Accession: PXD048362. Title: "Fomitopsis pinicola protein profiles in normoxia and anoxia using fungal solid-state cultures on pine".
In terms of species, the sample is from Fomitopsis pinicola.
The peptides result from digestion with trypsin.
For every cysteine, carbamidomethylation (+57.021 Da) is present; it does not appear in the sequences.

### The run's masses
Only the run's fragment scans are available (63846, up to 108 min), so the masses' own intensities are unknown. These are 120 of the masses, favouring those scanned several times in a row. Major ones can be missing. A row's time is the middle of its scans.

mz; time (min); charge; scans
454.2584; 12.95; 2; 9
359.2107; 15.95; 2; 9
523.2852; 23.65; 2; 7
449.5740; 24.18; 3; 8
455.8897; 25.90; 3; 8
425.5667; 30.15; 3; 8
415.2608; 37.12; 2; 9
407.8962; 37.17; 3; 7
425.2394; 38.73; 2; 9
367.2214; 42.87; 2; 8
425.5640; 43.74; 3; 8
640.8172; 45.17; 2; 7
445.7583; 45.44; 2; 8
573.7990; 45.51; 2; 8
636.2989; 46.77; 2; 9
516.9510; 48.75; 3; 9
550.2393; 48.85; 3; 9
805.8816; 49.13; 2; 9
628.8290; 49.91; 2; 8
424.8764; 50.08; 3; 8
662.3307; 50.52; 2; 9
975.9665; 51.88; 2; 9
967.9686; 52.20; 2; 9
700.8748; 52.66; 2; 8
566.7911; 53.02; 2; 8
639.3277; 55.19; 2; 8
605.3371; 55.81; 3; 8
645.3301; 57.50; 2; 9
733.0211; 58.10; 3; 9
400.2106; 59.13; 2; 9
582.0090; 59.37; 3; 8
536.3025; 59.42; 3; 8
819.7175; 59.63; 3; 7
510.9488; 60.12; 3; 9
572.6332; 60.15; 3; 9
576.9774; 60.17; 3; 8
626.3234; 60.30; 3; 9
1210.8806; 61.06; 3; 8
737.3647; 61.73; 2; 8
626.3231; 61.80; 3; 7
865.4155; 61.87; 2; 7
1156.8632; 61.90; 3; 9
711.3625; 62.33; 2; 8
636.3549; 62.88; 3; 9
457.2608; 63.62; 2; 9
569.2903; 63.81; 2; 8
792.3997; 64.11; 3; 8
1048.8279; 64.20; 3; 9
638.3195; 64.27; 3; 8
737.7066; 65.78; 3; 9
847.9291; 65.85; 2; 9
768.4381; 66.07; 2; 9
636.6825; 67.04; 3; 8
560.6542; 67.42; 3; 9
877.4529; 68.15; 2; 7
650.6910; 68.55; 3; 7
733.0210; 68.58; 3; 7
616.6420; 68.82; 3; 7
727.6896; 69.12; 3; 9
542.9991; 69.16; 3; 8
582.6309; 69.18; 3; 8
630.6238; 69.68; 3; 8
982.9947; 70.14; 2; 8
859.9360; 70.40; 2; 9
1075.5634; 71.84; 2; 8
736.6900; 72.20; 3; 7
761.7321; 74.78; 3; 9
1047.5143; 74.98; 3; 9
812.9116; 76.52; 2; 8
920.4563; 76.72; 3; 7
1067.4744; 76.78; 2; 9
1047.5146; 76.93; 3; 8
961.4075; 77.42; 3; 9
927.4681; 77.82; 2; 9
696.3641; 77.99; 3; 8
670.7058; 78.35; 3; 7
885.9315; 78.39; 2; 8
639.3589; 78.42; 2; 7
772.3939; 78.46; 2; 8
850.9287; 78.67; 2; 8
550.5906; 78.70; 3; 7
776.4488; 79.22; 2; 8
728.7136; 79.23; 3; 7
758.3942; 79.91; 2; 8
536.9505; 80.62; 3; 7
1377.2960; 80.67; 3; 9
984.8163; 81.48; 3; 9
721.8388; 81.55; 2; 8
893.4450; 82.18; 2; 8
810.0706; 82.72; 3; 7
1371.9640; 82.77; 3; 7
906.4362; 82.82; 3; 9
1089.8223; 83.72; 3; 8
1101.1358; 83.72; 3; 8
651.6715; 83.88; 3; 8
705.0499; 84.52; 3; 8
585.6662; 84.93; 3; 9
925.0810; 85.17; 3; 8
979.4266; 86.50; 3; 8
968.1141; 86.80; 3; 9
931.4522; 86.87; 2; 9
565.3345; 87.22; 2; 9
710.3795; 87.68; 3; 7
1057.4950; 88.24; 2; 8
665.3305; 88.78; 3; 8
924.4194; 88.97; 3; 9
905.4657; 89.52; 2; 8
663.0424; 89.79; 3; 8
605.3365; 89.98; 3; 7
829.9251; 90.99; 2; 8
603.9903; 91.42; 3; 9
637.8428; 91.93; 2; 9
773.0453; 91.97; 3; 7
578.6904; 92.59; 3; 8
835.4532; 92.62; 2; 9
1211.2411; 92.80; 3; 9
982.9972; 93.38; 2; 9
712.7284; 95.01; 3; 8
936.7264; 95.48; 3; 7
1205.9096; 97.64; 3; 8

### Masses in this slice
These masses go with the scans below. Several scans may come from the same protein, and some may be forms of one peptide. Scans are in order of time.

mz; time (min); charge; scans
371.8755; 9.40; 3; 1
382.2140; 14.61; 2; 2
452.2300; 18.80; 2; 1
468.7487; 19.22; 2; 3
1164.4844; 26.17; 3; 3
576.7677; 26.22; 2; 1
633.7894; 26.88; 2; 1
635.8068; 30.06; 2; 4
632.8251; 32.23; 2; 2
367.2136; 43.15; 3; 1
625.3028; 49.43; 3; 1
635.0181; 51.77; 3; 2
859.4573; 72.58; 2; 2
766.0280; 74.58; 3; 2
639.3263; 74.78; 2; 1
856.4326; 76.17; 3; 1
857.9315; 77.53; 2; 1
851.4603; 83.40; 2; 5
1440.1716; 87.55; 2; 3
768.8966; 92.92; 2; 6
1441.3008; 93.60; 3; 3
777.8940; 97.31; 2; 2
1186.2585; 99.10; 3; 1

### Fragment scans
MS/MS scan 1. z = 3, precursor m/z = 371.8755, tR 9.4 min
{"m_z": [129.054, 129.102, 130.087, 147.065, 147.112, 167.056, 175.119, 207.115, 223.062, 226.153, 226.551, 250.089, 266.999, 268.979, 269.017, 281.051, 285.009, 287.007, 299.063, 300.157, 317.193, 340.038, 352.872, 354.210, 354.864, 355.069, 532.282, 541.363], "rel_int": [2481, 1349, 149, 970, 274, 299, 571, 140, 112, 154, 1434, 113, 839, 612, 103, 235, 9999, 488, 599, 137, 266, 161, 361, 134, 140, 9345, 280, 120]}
Peptide: KKNPNSQAAR, 0.90
Source protein: BZIP domain-containing protein (DAEQUDRAFT_663954, A0A165SWP4, Daedalea quercina)
Matched peaks: 129.10 (b2++), 175.12 (y1), 532.28 (y5), 317.19 (y3), 354.21 (b3-NH3)

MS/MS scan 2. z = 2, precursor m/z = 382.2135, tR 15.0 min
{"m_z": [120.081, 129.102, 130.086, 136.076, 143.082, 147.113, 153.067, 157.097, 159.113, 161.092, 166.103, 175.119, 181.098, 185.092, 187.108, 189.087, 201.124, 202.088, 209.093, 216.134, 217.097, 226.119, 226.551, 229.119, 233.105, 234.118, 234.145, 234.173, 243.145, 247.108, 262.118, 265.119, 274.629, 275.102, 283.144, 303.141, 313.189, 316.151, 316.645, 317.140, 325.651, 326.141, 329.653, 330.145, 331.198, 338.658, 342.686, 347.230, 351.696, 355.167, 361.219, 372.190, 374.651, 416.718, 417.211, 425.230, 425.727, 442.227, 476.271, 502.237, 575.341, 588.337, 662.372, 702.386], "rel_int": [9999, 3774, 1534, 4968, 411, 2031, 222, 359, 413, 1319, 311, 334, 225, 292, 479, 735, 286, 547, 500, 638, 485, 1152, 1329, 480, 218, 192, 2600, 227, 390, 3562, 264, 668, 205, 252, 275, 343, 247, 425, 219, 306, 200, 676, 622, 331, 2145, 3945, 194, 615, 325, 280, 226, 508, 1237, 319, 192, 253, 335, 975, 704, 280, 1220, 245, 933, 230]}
Peptide: TSVEISK, 0.98
Source protein: Beta-mannosidase A (FOMPIDRAFT_63334, S8F5T1, Fomitopsis schrenkii)
Matched peaks: 129.10 (y1-H2O), 234.15 (y2), 147.11 (y1), 130.09 (y1-NH3), 161.09 (a2), 575.34 (y5), 662.37 (y6), 189.09 (b2), 476.27 (y4), 216.13 (y2-H2O), 347.23 (y3), 316.15 (int(SVE))

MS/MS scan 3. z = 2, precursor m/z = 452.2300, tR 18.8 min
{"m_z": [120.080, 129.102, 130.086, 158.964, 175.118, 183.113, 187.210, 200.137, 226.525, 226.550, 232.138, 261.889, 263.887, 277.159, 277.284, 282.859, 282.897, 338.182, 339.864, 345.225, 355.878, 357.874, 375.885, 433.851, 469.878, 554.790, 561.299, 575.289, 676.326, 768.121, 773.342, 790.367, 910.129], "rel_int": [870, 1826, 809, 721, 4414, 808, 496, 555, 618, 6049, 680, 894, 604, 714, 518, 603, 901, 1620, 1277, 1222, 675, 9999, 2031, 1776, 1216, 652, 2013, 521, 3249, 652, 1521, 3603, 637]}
Peptide: INDSELGR, 0.99
Source protein: VHS domain-containing protein (FOMPIDRAFT_1023235, S8FJH0, Fomitopsis schrenkii)
Matched peaks: 175.12 (y1), 790.37 (y7), 676.33 (y6), 561.30 (y5), 773.34 (y7-NH3), 345.23 (y3), 232.14 (y2), 200.14 (a2)

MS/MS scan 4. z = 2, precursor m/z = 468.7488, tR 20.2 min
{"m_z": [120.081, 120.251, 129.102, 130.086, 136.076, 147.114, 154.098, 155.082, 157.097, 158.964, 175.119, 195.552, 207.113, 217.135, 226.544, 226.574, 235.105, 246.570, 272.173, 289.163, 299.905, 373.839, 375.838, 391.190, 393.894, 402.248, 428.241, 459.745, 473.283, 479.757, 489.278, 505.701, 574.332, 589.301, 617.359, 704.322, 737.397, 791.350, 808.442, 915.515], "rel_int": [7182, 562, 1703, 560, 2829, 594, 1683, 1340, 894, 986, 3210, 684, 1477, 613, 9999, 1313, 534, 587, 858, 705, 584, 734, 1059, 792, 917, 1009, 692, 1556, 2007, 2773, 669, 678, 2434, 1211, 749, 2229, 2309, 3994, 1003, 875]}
Peptide: QAYTALNR, 0.99
Source protein: VHS domain-containing protein (FOMPIDRAFT_1023235, S8FJH0, Fomitopsis schrenkii)
Matched peaks: 175.12 (y1), 136.08 (immonium Y), 574.33 (y5), 737.40 (y6), 473.28 (y4), 459.75 (prec-H2O++), 402.25 (y3), 808.44 (y7), 289.16 (y2)

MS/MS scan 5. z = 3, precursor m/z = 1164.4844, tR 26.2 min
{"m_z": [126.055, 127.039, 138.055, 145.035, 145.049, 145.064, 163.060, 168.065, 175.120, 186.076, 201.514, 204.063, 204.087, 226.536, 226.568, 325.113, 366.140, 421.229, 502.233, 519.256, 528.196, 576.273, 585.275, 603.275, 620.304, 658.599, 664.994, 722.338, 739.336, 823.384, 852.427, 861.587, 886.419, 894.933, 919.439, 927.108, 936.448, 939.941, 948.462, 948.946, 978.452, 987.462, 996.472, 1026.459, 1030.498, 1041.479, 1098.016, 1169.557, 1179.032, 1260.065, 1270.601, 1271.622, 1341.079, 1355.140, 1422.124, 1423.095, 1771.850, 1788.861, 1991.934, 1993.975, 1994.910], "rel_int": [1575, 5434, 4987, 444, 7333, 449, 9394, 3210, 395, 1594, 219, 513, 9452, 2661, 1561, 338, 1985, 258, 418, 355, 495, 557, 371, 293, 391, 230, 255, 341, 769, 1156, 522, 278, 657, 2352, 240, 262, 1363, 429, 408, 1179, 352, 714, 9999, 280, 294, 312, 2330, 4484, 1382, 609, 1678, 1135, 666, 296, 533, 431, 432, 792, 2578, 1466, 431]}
Peptide: FEN(HexNAc2Hex8)KTPGYIYGNTER, 0.90
Source protein: Beta-mannosidase A (FOMPIDRAFT_63334, S8F5T1, Fomitopsis schrenkii)
Matched peaks: 996.47 (Y1++), 204.09 (ox HexNAc), 138.06 (ox HexNAc fragment), 1169.56 (y10), 168.07 (ox HexNAc-2H2O), 1991.93 (Y1), 894.93 (Y0++), 1098.02 (Y2++), 366.14 (ox HexHexNAc), 1270.60 (b11), 186.08 (ox HexNAc-H2O), 1179.03 (Y3++), 1788.86 (Y0), 739.34 (y6), 1341.08 (Y5++), 1260.07 (Y4++), 576.27 (y5), 852.43 (y7), 528.20 (ox Hex2HexNAc), 502.23 (b4-NH3), 175.12 (y1), 620.30 (b5), 519.26 (b4), 603.28 (b5-NH3)

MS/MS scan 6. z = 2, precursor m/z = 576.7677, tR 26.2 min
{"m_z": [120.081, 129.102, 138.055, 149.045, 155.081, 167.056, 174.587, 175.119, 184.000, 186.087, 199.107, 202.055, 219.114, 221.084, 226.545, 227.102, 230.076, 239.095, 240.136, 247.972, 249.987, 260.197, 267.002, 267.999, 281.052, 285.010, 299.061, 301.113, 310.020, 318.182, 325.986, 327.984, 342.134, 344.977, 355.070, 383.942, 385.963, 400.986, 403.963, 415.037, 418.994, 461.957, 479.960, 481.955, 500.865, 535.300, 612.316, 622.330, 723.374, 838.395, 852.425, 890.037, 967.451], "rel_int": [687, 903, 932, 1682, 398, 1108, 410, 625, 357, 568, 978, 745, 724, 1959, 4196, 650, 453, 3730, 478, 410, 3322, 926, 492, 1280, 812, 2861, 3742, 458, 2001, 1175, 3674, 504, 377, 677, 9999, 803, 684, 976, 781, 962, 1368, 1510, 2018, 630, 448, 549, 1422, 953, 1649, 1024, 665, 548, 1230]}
Peptide: ANDETSFNVR, 0.90
Source protein: Beta-mannosidase A (FOMPIDRAFT_63334, S8F5T1, Fomitopsis schrenkii)
Matched peaks: 723.37 (y6), 967.45 (y8), 622.33 (y5), 120.08 (immonium F), 852.43 (y7), 175.12 (y1), 186.09 (b2), 535.30 (y4), 301.11 (b3)

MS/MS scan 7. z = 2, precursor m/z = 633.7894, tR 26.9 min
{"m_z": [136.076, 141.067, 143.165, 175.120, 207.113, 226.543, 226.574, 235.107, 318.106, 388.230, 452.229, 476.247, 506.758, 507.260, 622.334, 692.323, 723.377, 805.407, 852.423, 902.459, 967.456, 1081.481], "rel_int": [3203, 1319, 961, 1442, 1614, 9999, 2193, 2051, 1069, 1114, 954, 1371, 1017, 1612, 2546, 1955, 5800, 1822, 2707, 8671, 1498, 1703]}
Compared with scan 6, the neutral mass is about 114.04 Da heavier. Recurring here: that scan's y1, y5, y6, y7 and y8.
Peptide: GGANDETSFNVR, 0.99
Source protein: Beta-mannosidase A (FOMPIDRAFT_63334, S8F5T1, Fomitopsis schrenkii)
Matched peaks: 723.38 (y6), 852.42 (y7), 622.33 (y5), 1081.48 (y9), 967.46 (y8), 175.12 (y1), 388.23 (y3)

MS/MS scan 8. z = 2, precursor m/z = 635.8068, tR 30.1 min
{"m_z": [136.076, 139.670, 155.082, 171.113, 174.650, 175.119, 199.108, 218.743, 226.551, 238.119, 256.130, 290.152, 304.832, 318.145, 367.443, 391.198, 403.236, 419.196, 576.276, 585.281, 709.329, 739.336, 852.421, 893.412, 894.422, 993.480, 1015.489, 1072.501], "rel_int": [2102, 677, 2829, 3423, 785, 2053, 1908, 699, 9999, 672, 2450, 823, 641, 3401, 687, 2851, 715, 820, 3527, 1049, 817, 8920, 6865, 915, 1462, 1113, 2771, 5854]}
Peptide: TPGYIYGNTER, 0.99
Source protein: Beta-mannosidase A (FOMPIDRAFT_63334, S8F5T1, Fomitopsis schrenkii)
Matched peaks: 739.34 (y6), 852.42 (y7), 1072.50 (y9), 576.28 (y5), 171.11 (a2), 318.15 (int(PGY)), 391.20 (a4), 155.08 (int(PG)), 1015.49 (y8), 256.13 (b3), 136.08 (immonium Y), 175.12 (y1), 199.11 (b2), 585.28 (y10++), 419.20 (b4), 238.12 (b3-H2O)

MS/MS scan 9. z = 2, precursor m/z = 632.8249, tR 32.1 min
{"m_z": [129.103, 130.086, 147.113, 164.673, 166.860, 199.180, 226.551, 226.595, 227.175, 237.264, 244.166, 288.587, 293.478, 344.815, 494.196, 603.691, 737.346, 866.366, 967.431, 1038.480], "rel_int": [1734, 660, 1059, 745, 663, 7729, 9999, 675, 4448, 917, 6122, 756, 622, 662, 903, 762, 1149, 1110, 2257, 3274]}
Peptide: LLATEYNTDPK, 0.99
Source protein: VHS domain-containing protein (FOMPIDRAFT_1023235, S8FJH0, Fomitopsis schrenkii)
Matched peaks: 199.18 (a2), 244.17 (y2), 227.18 (b2), 1038.48 (y9), 967.43 (y8), 129.10 (y1-H2O), 737.35 (y6), 147.11 (y1), 130.09 (y1-NH3)

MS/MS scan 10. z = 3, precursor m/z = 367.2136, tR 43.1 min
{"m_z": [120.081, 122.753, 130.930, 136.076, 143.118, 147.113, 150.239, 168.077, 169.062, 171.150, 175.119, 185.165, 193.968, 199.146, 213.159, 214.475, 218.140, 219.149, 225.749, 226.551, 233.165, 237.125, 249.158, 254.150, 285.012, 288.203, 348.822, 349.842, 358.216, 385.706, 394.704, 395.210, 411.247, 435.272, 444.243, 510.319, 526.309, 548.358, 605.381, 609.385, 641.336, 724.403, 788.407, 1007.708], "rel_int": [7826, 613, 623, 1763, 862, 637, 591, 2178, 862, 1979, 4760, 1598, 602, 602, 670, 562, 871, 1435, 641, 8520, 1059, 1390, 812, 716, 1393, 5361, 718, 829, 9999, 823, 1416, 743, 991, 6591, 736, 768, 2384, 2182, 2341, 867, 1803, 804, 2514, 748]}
Peptide: IVVFDHTIR, 0.99
Source protein: Methyltransferase (FOMPIDRAFT_1156614, S8G2A2, Fomitopsis schrenkii)
Matched peaks: 120.08 (immonium F), 288.20 (y2), 175.12 (y1), 788.41 (y6), 526.31 (y4), 641.34 (y5), 185.17 (a2), 394.70 (y6++), 385.71 (y6-H2O++), 444.24 (y7++), 213.16 (b2)

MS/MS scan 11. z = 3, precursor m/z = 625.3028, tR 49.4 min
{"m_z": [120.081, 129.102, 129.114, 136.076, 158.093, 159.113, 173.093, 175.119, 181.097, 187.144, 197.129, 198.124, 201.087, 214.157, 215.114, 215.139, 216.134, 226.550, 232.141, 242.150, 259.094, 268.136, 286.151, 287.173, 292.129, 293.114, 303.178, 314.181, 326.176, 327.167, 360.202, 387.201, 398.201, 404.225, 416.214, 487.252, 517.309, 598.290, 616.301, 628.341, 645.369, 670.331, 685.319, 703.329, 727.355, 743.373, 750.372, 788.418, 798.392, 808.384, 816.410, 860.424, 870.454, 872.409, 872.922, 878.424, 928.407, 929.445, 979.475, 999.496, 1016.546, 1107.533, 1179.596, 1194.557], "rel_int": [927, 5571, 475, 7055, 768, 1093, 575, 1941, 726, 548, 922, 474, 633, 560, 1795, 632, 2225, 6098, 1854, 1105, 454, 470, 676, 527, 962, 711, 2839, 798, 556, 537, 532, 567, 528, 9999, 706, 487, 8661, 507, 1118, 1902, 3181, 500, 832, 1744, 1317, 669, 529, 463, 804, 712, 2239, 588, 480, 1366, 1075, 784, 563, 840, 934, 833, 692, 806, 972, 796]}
Peptide: GKEDSVTLDTTGFQYGR, 0.90
Source protein: Methyltransferase (FOMPIDRAFT_1156614, S8G2A2, Fomitopsis schrenkii)
Matched peaks: 136.08 (immonium Y), 175.12 (y1), 232.14 (y2), 215.11 (y2-NH3), 727.36 (y6), 616.30 (b6), 120.08 (immonium F), 929.45 (y8), 158.09 (y1-NH3), 287.17 (a3), 598.29 (b6-H2O), 670.33 (y5), 129.11 (immonium R)

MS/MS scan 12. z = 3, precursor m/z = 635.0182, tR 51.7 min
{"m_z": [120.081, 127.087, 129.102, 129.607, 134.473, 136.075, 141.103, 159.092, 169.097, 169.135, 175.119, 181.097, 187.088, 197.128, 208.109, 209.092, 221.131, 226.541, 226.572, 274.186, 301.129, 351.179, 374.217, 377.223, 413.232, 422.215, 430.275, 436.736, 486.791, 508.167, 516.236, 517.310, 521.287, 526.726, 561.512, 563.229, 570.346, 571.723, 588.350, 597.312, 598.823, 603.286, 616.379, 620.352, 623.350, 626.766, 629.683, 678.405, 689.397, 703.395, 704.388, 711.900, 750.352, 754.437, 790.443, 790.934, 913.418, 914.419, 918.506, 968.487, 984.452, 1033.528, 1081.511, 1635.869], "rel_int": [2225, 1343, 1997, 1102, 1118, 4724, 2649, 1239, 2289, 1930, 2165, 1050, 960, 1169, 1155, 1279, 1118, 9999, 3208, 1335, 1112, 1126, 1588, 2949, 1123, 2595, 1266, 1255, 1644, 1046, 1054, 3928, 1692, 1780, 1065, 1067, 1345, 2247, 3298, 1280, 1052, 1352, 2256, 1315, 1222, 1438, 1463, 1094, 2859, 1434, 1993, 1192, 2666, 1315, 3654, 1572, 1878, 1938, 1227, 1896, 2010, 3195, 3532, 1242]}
Peptide: QPVPLVHVDQTTASAIAR, 0.90
Source protein: Methyltransferase (FOMPIDRAFT_1156614, S8G2A2, Fomitopsis schrenkii)
Matched peaks: 517.31 (y5), 790.44 (y8), 588.35 (y6), 1033.53 (y10), 377.22 (b7-H2O++), 689.40 (y7), 616.38 (b6-H2O), 175.12 (y1), 754.44 (b7-NH3), 209.09 (b2-NH3), 430.28 (y4), 918.51 (y9), 208.11 (b2-H2O), 598.82 (b11-H2O++)
Further peaks fit a co-eluting peptide: VNHAVVTVPAYFNDAQR, charge 3, m/z 634.33; its peaks: 351.18 (b3), 374.22 (y3), 422.22 (b4), 521.29 (b5), 603.29 (y5), 620.35 (b6), 750.35 (y6), 913.42 (y7), 984.45 (y8), 1081.51 (y9)

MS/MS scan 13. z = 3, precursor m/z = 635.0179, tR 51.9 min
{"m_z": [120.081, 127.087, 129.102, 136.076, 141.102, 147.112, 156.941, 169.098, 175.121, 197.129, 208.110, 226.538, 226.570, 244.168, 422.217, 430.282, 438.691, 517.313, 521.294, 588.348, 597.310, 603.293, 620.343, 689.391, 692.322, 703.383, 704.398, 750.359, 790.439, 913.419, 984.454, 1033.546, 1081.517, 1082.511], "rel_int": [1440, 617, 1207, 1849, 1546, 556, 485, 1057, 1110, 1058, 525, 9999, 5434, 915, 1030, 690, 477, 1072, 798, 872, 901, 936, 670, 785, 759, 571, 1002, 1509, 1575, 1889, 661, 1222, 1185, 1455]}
The same precursor as scan 12 and at about the same time. The peaks in common include scan 12's y1, y4, y5, y6, y7, y8 and y10.
Peptide: QPVPLVHVDQTTASAIAR, 0.90
Source protein: Methyltransferase (FOMPIDRAFT_1156614, S8G2A2, Fomitopsis schrenkii)
Matched peaks: 790.44 (y8), 1033.55 (y10), 175.12 (y1), 517.31 (y5), 588.35 (y6), 689.39 (y7), 430.28 (y4), 208.11 (b2-H2O)
Further peaks fit a co-eluting peptide: VNHAVVTVPAYFNDAQR, charge 3, m/z 634.33; its peaks: 422.22 (b4), 750.36 (y6), 913.42 (y7), 984.45 (y8), 1081.52 (y9)

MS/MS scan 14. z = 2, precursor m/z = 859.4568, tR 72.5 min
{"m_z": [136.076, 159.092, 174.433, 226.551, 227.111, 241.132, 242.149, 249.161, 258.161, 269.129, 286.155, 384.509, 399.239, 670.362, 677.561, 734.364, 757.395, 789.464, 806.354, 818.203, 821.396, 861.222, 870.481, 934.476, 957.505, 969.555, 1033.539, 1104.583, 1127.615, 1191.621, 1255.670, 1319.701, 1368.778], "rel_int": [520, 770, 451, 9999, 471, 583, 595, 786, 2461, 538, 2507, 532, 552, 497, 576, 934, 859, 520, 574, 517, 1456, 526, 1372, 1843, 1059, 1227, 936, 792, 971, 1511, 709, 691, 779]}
Peptide: WVLQSAVLSGQNM(ox)LR, 0.99
Source protein: Beta-mannosidase A (FOMPIDRAFT_63334, S8F5T1, Fomitopsis schrenkii)
Matched peaks: 286.16 (b2), 258.16 (a2), 934.48 (y8), 1191.62 (y11), 821.40 (y7), 870.48 (y8-CH4SO), 1127.62 (y11-CH4SO), 1033.54 (y9), 734.36 (y6), 757.40 (y7-CH4SO), 1104.58 (y10), 159.09 (immonium W), 1255.67 (y12-CH4SO), 399.24 (b3), 670.36 (y6-CH4SO)

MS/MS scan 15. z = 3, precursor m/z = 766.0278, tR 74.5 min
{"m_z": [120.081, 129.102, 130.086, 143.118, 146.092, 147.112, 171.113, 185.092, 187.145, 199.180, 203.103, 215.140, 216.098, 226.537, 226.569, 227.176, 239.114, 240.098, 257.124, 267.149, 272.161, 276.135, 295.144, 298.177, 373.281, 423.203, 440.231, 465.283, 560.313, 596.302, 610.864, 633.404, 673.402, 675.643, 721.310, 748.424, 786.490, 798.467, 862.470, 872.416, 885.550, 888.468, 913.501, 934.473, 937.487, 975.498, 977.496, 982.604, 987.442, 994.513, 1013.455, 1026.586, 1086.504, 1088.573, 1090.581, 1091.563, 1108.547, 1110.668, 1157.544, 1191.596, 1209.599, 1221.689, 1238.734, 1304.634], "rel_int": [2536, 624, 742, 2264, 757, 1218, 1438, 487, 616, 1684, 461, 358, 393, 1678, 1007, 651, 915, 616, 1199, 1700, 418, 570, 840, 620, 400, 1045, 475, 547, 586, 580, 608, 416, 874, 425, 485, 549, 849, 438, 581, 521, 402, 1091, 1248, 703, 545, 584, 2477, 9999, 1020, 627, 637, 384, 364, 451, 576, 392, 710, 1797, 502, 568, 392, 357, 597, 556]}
Peptide: GITPGDQWHFAVN(deam)GQEFYTK, 0.90
Source protein: Beta-mannosidase A (FOMPIDRAFT_63334, S8F5T1, Fomitopsis schrenkii)
Matched peaks: 120.08 (immonium F), 143.12 (a2), 171.11 (b2), 147.11 (y1), 987.44 (y8), 130.09 (y1-NH3), 129.10 (y1-H2O), 872.42 (y7), 1157.54 (y10), 675.64 (y17+++), 272.16 (b3), 1086.50 (y9)

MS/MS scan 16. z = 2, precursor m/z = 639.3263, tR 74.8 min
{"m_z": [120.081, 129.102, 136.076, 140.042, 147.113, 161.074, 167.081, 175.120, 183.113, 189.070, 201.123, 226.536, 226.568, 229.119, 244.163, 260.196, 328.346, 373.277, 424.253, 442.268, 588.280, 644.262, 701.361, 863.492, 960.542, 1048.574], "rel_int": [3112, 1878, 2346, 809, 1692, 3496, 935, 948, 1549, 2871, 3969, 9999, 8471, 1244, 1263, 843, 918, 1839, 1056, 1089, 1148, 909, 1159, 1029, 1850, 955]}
Peptide: GMEPDEFVLIK, 0.99
Source protein: Methyltransferase (FOMPIDRAFT_1156614, S8G2A2, Fomitopsis schrenkii)
Matched peaks: 161.07 (a2), 120.08 (immonium F), 189.07 (b2), 129.10 (y1-H2O), 960.54 (y8), 373.28 (y3), 147.11 (y1), 863.49 (y7), 260.20 (y2)

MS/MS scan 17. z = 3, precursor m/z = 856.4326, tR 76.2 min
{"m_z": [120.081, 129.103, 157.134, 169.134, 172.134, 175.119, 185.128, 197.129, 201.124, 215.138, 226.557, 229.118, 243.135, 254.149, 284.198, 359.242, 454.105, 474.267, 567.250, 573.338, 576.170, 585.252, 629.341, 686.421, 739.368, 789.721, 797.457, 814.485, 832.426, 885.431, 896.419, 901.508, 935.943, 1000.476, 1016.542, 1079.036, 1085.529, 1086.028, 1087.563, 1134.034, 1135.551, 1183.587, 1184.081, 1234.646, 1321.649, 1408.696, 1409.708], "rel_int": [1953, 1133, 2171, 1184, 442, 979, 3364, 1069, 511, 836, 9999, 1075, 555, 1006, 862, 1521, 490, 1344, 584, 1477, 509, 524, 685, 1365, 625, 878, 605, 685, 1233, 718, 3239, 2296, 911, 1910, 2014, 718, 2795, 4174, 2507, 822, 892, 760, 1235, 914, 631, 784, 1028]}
Peptide: ALVENGGDKFQSSFADSQLVDALR, 0.99
Source protein: VHS domain-containing protein (FOMPIDRAFT_1023235, S8FJH0, Fomitopsis schrenkii)
Matched peaks: 185.13 (b2), 1087.56 (y10), 901.51 (y8), 157.13 (a2), 1016.54 (y9), 120.08 (immonium F), 359.24 (y3), 573.34 (y5), 686.42 (y6), 474.27 (y4), 1184.08 (y22-NH3++ isotope), 1409.71 (y13 isotope), 175.12 (y1), 1234.65 (y11), 284.20 (b3), 1134.03 (y21-NH3++), 1408.70 (y13), 1183.59 (y22-NH3++), 814.49 (y7), 797.46 (y7-NH3)

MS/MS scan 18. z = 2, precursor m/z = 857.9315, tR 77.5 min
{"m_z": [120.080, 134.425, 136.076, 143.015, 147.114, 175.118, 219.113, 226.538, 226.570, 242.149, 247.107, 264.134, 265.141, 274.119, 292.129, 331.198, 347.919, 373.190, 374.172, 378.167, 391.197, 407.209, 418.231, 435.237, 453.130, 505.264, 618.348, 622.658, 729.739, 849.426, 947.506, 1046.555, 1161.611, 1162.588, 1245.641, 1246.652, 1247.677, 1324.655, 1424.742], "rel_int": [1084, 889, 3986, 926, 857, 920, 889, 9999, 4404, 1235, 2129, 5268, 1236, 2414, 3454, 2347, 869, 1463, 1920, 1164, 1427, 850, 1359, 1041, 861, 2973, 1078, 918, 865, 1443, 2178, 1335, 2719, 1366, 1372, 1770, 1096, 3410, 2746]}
Peptide: QYVYDVTDLISSPSK, 0.99
Source protein: Beta-mannosidase A (FOMPIDRAFT_63334, S8F5T1, Fomitopsis schrenkii)
Matched peaks: 264.13 (a2), 136.08 (immonium Y), 292.13 (b2), 1324.66 (y12), 505.26 (y5), 1161.61 (y11), 274.12 (b2-H2O), 331.20 (y3), 947.51 (y9), 374.17 (b3-NH3), 373.19 (b3-H2O), 849.43 (prec-NH3++), 391.20 (b3), 418.23 (y4), 378.17 (int(VYD)), 618.35 (y6), 147.11 (y1)

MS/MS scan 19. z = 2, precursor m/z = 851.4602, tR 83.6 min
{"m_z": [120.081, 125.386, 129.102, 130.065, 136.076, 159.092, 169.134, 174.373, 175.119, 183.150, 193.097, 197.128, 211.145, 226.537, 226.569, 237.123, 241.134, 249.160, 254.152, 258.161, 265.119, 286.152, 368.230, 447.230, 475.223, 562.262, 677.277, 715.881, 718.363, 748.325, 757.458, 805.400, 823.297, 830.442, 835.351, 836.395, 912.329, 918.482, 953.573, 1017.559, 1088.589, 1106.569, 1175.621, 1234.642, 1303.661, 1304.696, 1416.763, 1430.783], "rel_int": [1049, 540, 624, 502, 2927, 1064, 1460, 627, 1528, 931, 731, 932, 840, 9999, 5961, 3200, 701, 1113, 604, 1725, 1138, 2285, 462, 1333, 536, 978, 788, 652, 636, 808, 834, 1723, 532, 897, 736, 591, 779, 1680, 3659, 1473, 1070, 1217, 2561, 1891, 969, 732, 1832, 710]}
Compared with scan 14, this peptide measures about 15.99 Da lighter. Recurring here: that scan's b2. Moved by the same mass: that scan's y6 to 718.36, y7 to 805.40, y8 to 918.48, y9 to 1017.56, y10 to 1088.59.
Peptide: WVLQSAVLSGQNMLR, 0.99
Source protein: Beta-mannosidase A (FOMPIDRAFT_63334, S8F5T1, Fomitopsis schrenkii)
Matched peaks: 1175.62 (y11), 286.15 (b2), 1416.76 (y13), 258.16 (a2), 805.40 (y7), 918.48 (y8), 175.12 (y1), 1017.56 (y9), 1088.59 (y10), 159.09 (immonium W), 718.36 (y6)

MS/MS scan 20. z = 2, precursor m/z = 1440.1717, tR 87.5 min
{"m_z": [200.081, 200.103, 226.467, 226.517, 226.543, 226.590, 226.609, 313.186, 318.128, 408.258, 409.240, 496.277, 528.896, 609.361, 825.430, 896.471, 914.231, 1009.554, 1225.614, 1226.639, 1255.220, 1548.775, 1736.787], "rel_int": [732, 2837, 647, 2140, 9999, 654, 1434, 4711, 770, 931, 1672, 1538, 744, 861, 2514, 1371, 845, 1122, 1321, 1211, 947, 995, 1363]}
Peptide: unidentified
Part of the spectrum fits: QAILSETGGGETTSCYTDLASELSYVK, charge 2, m/z 1440.68; its peaks: 200.10 (b2), 313.19 (b3), 496.28 (y4), 609.36 (y5), 825.43 (y7), 896.47 (y8), 1009.55 (y9)

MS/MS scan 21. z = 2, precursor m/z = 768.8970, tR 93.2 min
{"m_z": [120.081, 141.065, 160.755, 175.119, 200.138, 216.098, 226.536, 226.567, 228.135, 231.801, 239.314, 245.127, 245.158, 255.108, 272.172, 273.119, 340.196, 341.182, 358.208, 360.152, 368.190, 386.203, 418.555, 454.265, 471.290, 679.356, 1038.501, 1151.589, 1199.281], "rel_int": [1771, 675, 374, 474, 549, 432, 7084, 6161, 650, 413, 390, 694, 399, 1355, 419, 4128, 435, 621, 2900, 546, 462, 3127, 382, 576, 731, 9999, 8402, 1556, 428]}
Peptide: GTNIIPFDPFYPR, 0.99
Source protein: Beta-mannosidase A (FOMPIDRAFT_63334, S8F5T1, Fomitopsis schrenkii)
Matched peaks: 679.36 (y5), 1038.50 (y8), 273.12 (b3), 386.20 (b4), 358.21 (a4), 120.08 (immonium F), 1151.59 (y9), 255.11 (b3-H2O), 245.13 (a3), 141.07 (b2-H2O), 228.14 (int(NI)), 200.14 (int(NI-CO)), 175.12 (y1), 368.19 (b4-H2O), 216.10 (int(TN)), 272.17 (y2)

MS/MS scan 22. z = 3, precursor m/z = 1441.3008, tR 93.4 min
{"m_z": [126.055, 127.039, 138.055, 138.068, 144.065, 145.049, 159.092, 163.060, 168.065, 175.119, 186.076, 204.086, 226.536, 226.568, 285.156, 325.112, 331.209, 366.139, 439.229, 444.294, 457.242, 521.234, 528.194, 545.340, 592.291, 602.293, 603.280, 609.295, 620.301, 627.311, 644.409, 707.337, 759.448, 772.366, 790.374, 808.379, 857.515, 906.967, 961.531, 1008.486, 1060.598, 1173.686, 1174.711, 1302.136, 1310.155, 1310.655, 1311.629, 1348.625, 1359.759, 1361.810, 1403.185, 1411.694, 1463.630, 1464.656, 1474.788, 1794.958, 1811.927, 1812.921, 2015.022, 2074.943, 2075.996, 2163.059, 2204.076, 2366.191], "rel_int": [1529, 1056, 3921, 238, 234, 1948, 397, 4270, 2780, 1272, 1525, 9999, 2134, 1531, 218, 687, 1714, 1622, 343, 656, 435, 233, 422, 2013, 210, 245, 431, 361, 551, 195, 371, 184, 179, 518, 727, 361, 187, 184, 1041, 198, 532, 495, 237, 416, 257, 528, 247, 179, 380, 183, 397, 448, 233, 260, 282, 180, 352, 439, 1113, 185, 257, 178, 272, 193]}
Peptide: VGQTAYSTPNEEADWLVN(HexNAc2Hex8)VTLGVR, 0.90
Source protein: Beta-mannosidase A (FOMPIDRAFT_63334, S8F5T1, Fomitopsis schrenkii)
Matched peaks: 204.09 (ox HexNAc), 138.06 (ox HexNAc fragment), 168.07 (ox HexNAc-2H2O), 545.34 (y5), 331.21 (y3), 366.14 (ox HexHexNAc), 186.08 (ox HexNAc-H2O), 175.12 (y1), 790.37 (b8-H2O), 444.29 (y4), 620.30 (b6), 1310.66 (Y0++ isotope), 1411.69 (Y1++), 1812.92 (y16 isotope), 457.24 (b5), 603.28 (b6-NH3), 528.19 (ox Hex2HexNAc), 159.09 (immonium W), 644.41 (y6), 808.38 (b8), 1811.93 (y16), 439.23 (b5-H2O), 1310.16 (Y0++), 602.29 (b6-H2O), 144.07 (ox HexNAc fragment), 1463.63 (b14), 285.16 (b3), 857.52 (y8), 2074.94 (b19), 707.34 (b7), 2163.06 (y19)

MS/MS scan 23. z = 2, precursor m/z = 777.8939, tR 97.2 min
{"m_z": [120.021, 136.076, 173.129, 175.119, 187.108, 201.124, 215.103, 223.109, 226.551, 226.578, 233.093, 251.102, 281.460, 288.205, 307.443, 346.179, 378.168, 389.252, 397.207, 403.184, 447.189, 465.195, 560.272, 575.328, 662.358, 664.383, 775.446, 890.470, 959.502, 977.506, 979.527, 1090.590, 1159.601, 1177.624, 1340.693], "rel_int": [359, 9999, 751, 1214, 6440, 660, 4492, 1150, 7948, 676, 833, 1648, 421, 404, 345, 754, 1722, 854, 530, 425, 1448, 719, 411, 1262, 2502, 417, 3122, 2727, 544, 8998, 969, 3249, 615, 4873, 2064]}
Peptide: DVYSLSDLSWTLR, 0.99
Source protein: Beta-mannosidase A (FOMPIDRAFT_63334, S8F5T1, Fomitopsis schrenkii)
Matched peaks: 136.08 (immonium Y), 977.51 (y8), 187.11 (a2), 1177.62 (y10), 215.10 (b2), 1090.59 (y9), 775.45 (y6), 890.47 (y7), 662.36 (y5), 1340.69 (y11), 378.17 (b3), 251.10 (int(YS)), 447.19 (b4-H2O), 575.33 (y4), 175.12 (y1), 223.11 (int(YS-CO)), 389.25 (y3), 233.09 (int(YS-H2O)), 173.13 (int(SL-CO)), 465.20 (b4), 201.12 (int(SL)), 1159.60 (y10-H2O), 959.50 (y8-H2O), 403.18 (int(SLSD)), 560.27 (b5-H2O), 288.21 (y2)

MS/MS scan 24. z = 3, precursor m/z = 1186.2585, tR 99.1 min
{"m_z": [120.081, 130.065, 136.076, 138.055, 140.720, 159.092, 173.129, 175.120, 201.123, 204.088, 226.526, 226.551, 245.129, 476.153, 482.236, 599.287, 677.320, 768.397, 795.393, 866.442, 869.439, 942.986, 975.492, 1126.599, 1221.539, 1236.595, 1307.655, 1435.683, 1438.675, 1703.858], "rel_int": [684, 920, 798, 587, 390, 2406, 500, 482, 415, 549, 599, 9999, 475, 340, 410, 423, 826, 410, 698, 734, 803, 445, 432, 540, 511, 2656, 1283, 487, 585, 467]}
Peptide: GAGLGENNLGALVWQLNDIWQAPSWAAIEYSGR, 0.90
Source protein: Beta-mannosidase A (FOMPIDRAFT_63334, S8F5T1, Fomitopsis schrenkii)
Matched peaks: 1236.60 (y11), 159.09 (immonium W), 1307.66 (y12), 136.08 (immonium Y), 866.44 (y8), 795.39 (y7), 1435.68 (y13), 175.12 (y1), 599.29 (b7), 482.24 (y4)

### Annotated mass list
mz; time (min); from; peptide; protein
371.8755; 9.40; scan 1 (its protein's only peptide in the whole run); KKNPNSQAAR; BZIP domain-containing protein (A0A165SWP4) (rests on one peptide)
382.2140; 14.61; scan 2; TSVEISK; Beta-mannosidase A (S8F5T1)
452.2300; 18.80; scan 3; INDSELGR; VHS domain-containing protein (S8FJH0)
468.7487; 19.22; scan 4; QAYTALNR; VHS domain-containing protein (S8FJH0)
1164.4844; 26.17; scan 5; FEN(HexNAc2Hex8)KTPGYIYGNTER; Beta-mannosidase A (S8F5T1)
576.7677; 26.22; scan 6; ANDETSFNVR; Beta-mannosidase A (S8F5T1)
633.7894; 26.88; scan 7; GGANDETSFNVR; Beta-mannosidase A (S8F5T1)
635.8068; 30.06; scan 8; TPGYIYGNTER; Beta-mannosidase A (S8F5T1)
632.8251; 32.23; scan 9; LLATEYNTDPK; VHS domain-containing protein (S8FJH0)
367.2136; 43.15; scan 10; IVVFDHTIR; Methyltransferase (S8G2A2)
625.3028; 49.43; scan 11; GKEDSVTLDTTGFQYGR; Methyltransferase (S8G2A2)
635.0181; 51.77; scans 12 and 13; QPVPLVHVDQTTASAIAR; Methyltransferase (S8G2A2)
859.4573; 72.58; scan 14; WVLQSAVLSGQNM(ox)LR; Beta-mannosidase A (S8F5T1)
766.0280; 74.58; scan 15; GITPGDQWHFAVN(deam)GQEFYTK; Beta-mannosidase A (S8F5T1)
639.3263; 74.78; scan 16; GMEPDEFVLIK; Methyltransferase (S8G2A2)
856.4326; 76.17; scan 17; ALVENGGDKFQSSFADSQLVDALR; VHS domain-containing protein (S8FJH0)
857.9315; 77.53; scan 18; QYVYDVTDLISSPSK; Beta-mannosidase A (S8F5T1)
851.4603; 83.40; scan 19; WVLQSAVLSGQNMLR; Beta-mannosidase A (S8F5T1)
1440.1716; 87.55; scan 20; unlabelled; -
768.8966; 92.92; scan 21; GTNIIPFDPFYPR; Beta-mannosidase A (S8F5T1)
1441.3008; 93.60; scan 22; VGQTAYSTPNEEADWLVN(HexNAc2Hex8)VTLGVR; Beta-mannosidase A (S8F5T1)
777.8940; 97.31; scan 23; DVYSLSDLSWTLR; Beta-mannosidase A (S8F5T1)
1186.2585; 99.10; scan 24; GAGLGENNLGALVWQLNDIWQAPSWAAIEYSGR; Beta-mannosidase A (S8F5T1)

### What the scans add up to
- Scans 2, 5, 6, 7, 8, 14, 15, 18, 19, 21, 22, 23 and 24: 12 peptides of Beta-mannosidase A (FOMPIDRAFT_63334, S8F5T1, Fomitopsis schrenkii). These scans cover residues 19-31, 118-132, 206-236, 313-324, 346-378, 386-400, 538-552 and 677-709 of its 908 residues.
- Scans 3, 4, 9 and 17: 4 peptides of VHS domain-containing protein (FOMPIDRAFT_1023235, S8FJH0, Fomitopsis schrenkii). These scans cover residues 9-16, 85-119 and 364-371 of its 501 residues.
- Scans 10, 11, 12, 13 and 16: 4 peptides of Methyltransferase (FOMPIDRAFT_1156614, S8G2A2, Fomitopsis schrenkii). These scans cover residues 55-71, 106-114, 129-146 and 226-236 of its 279 residues.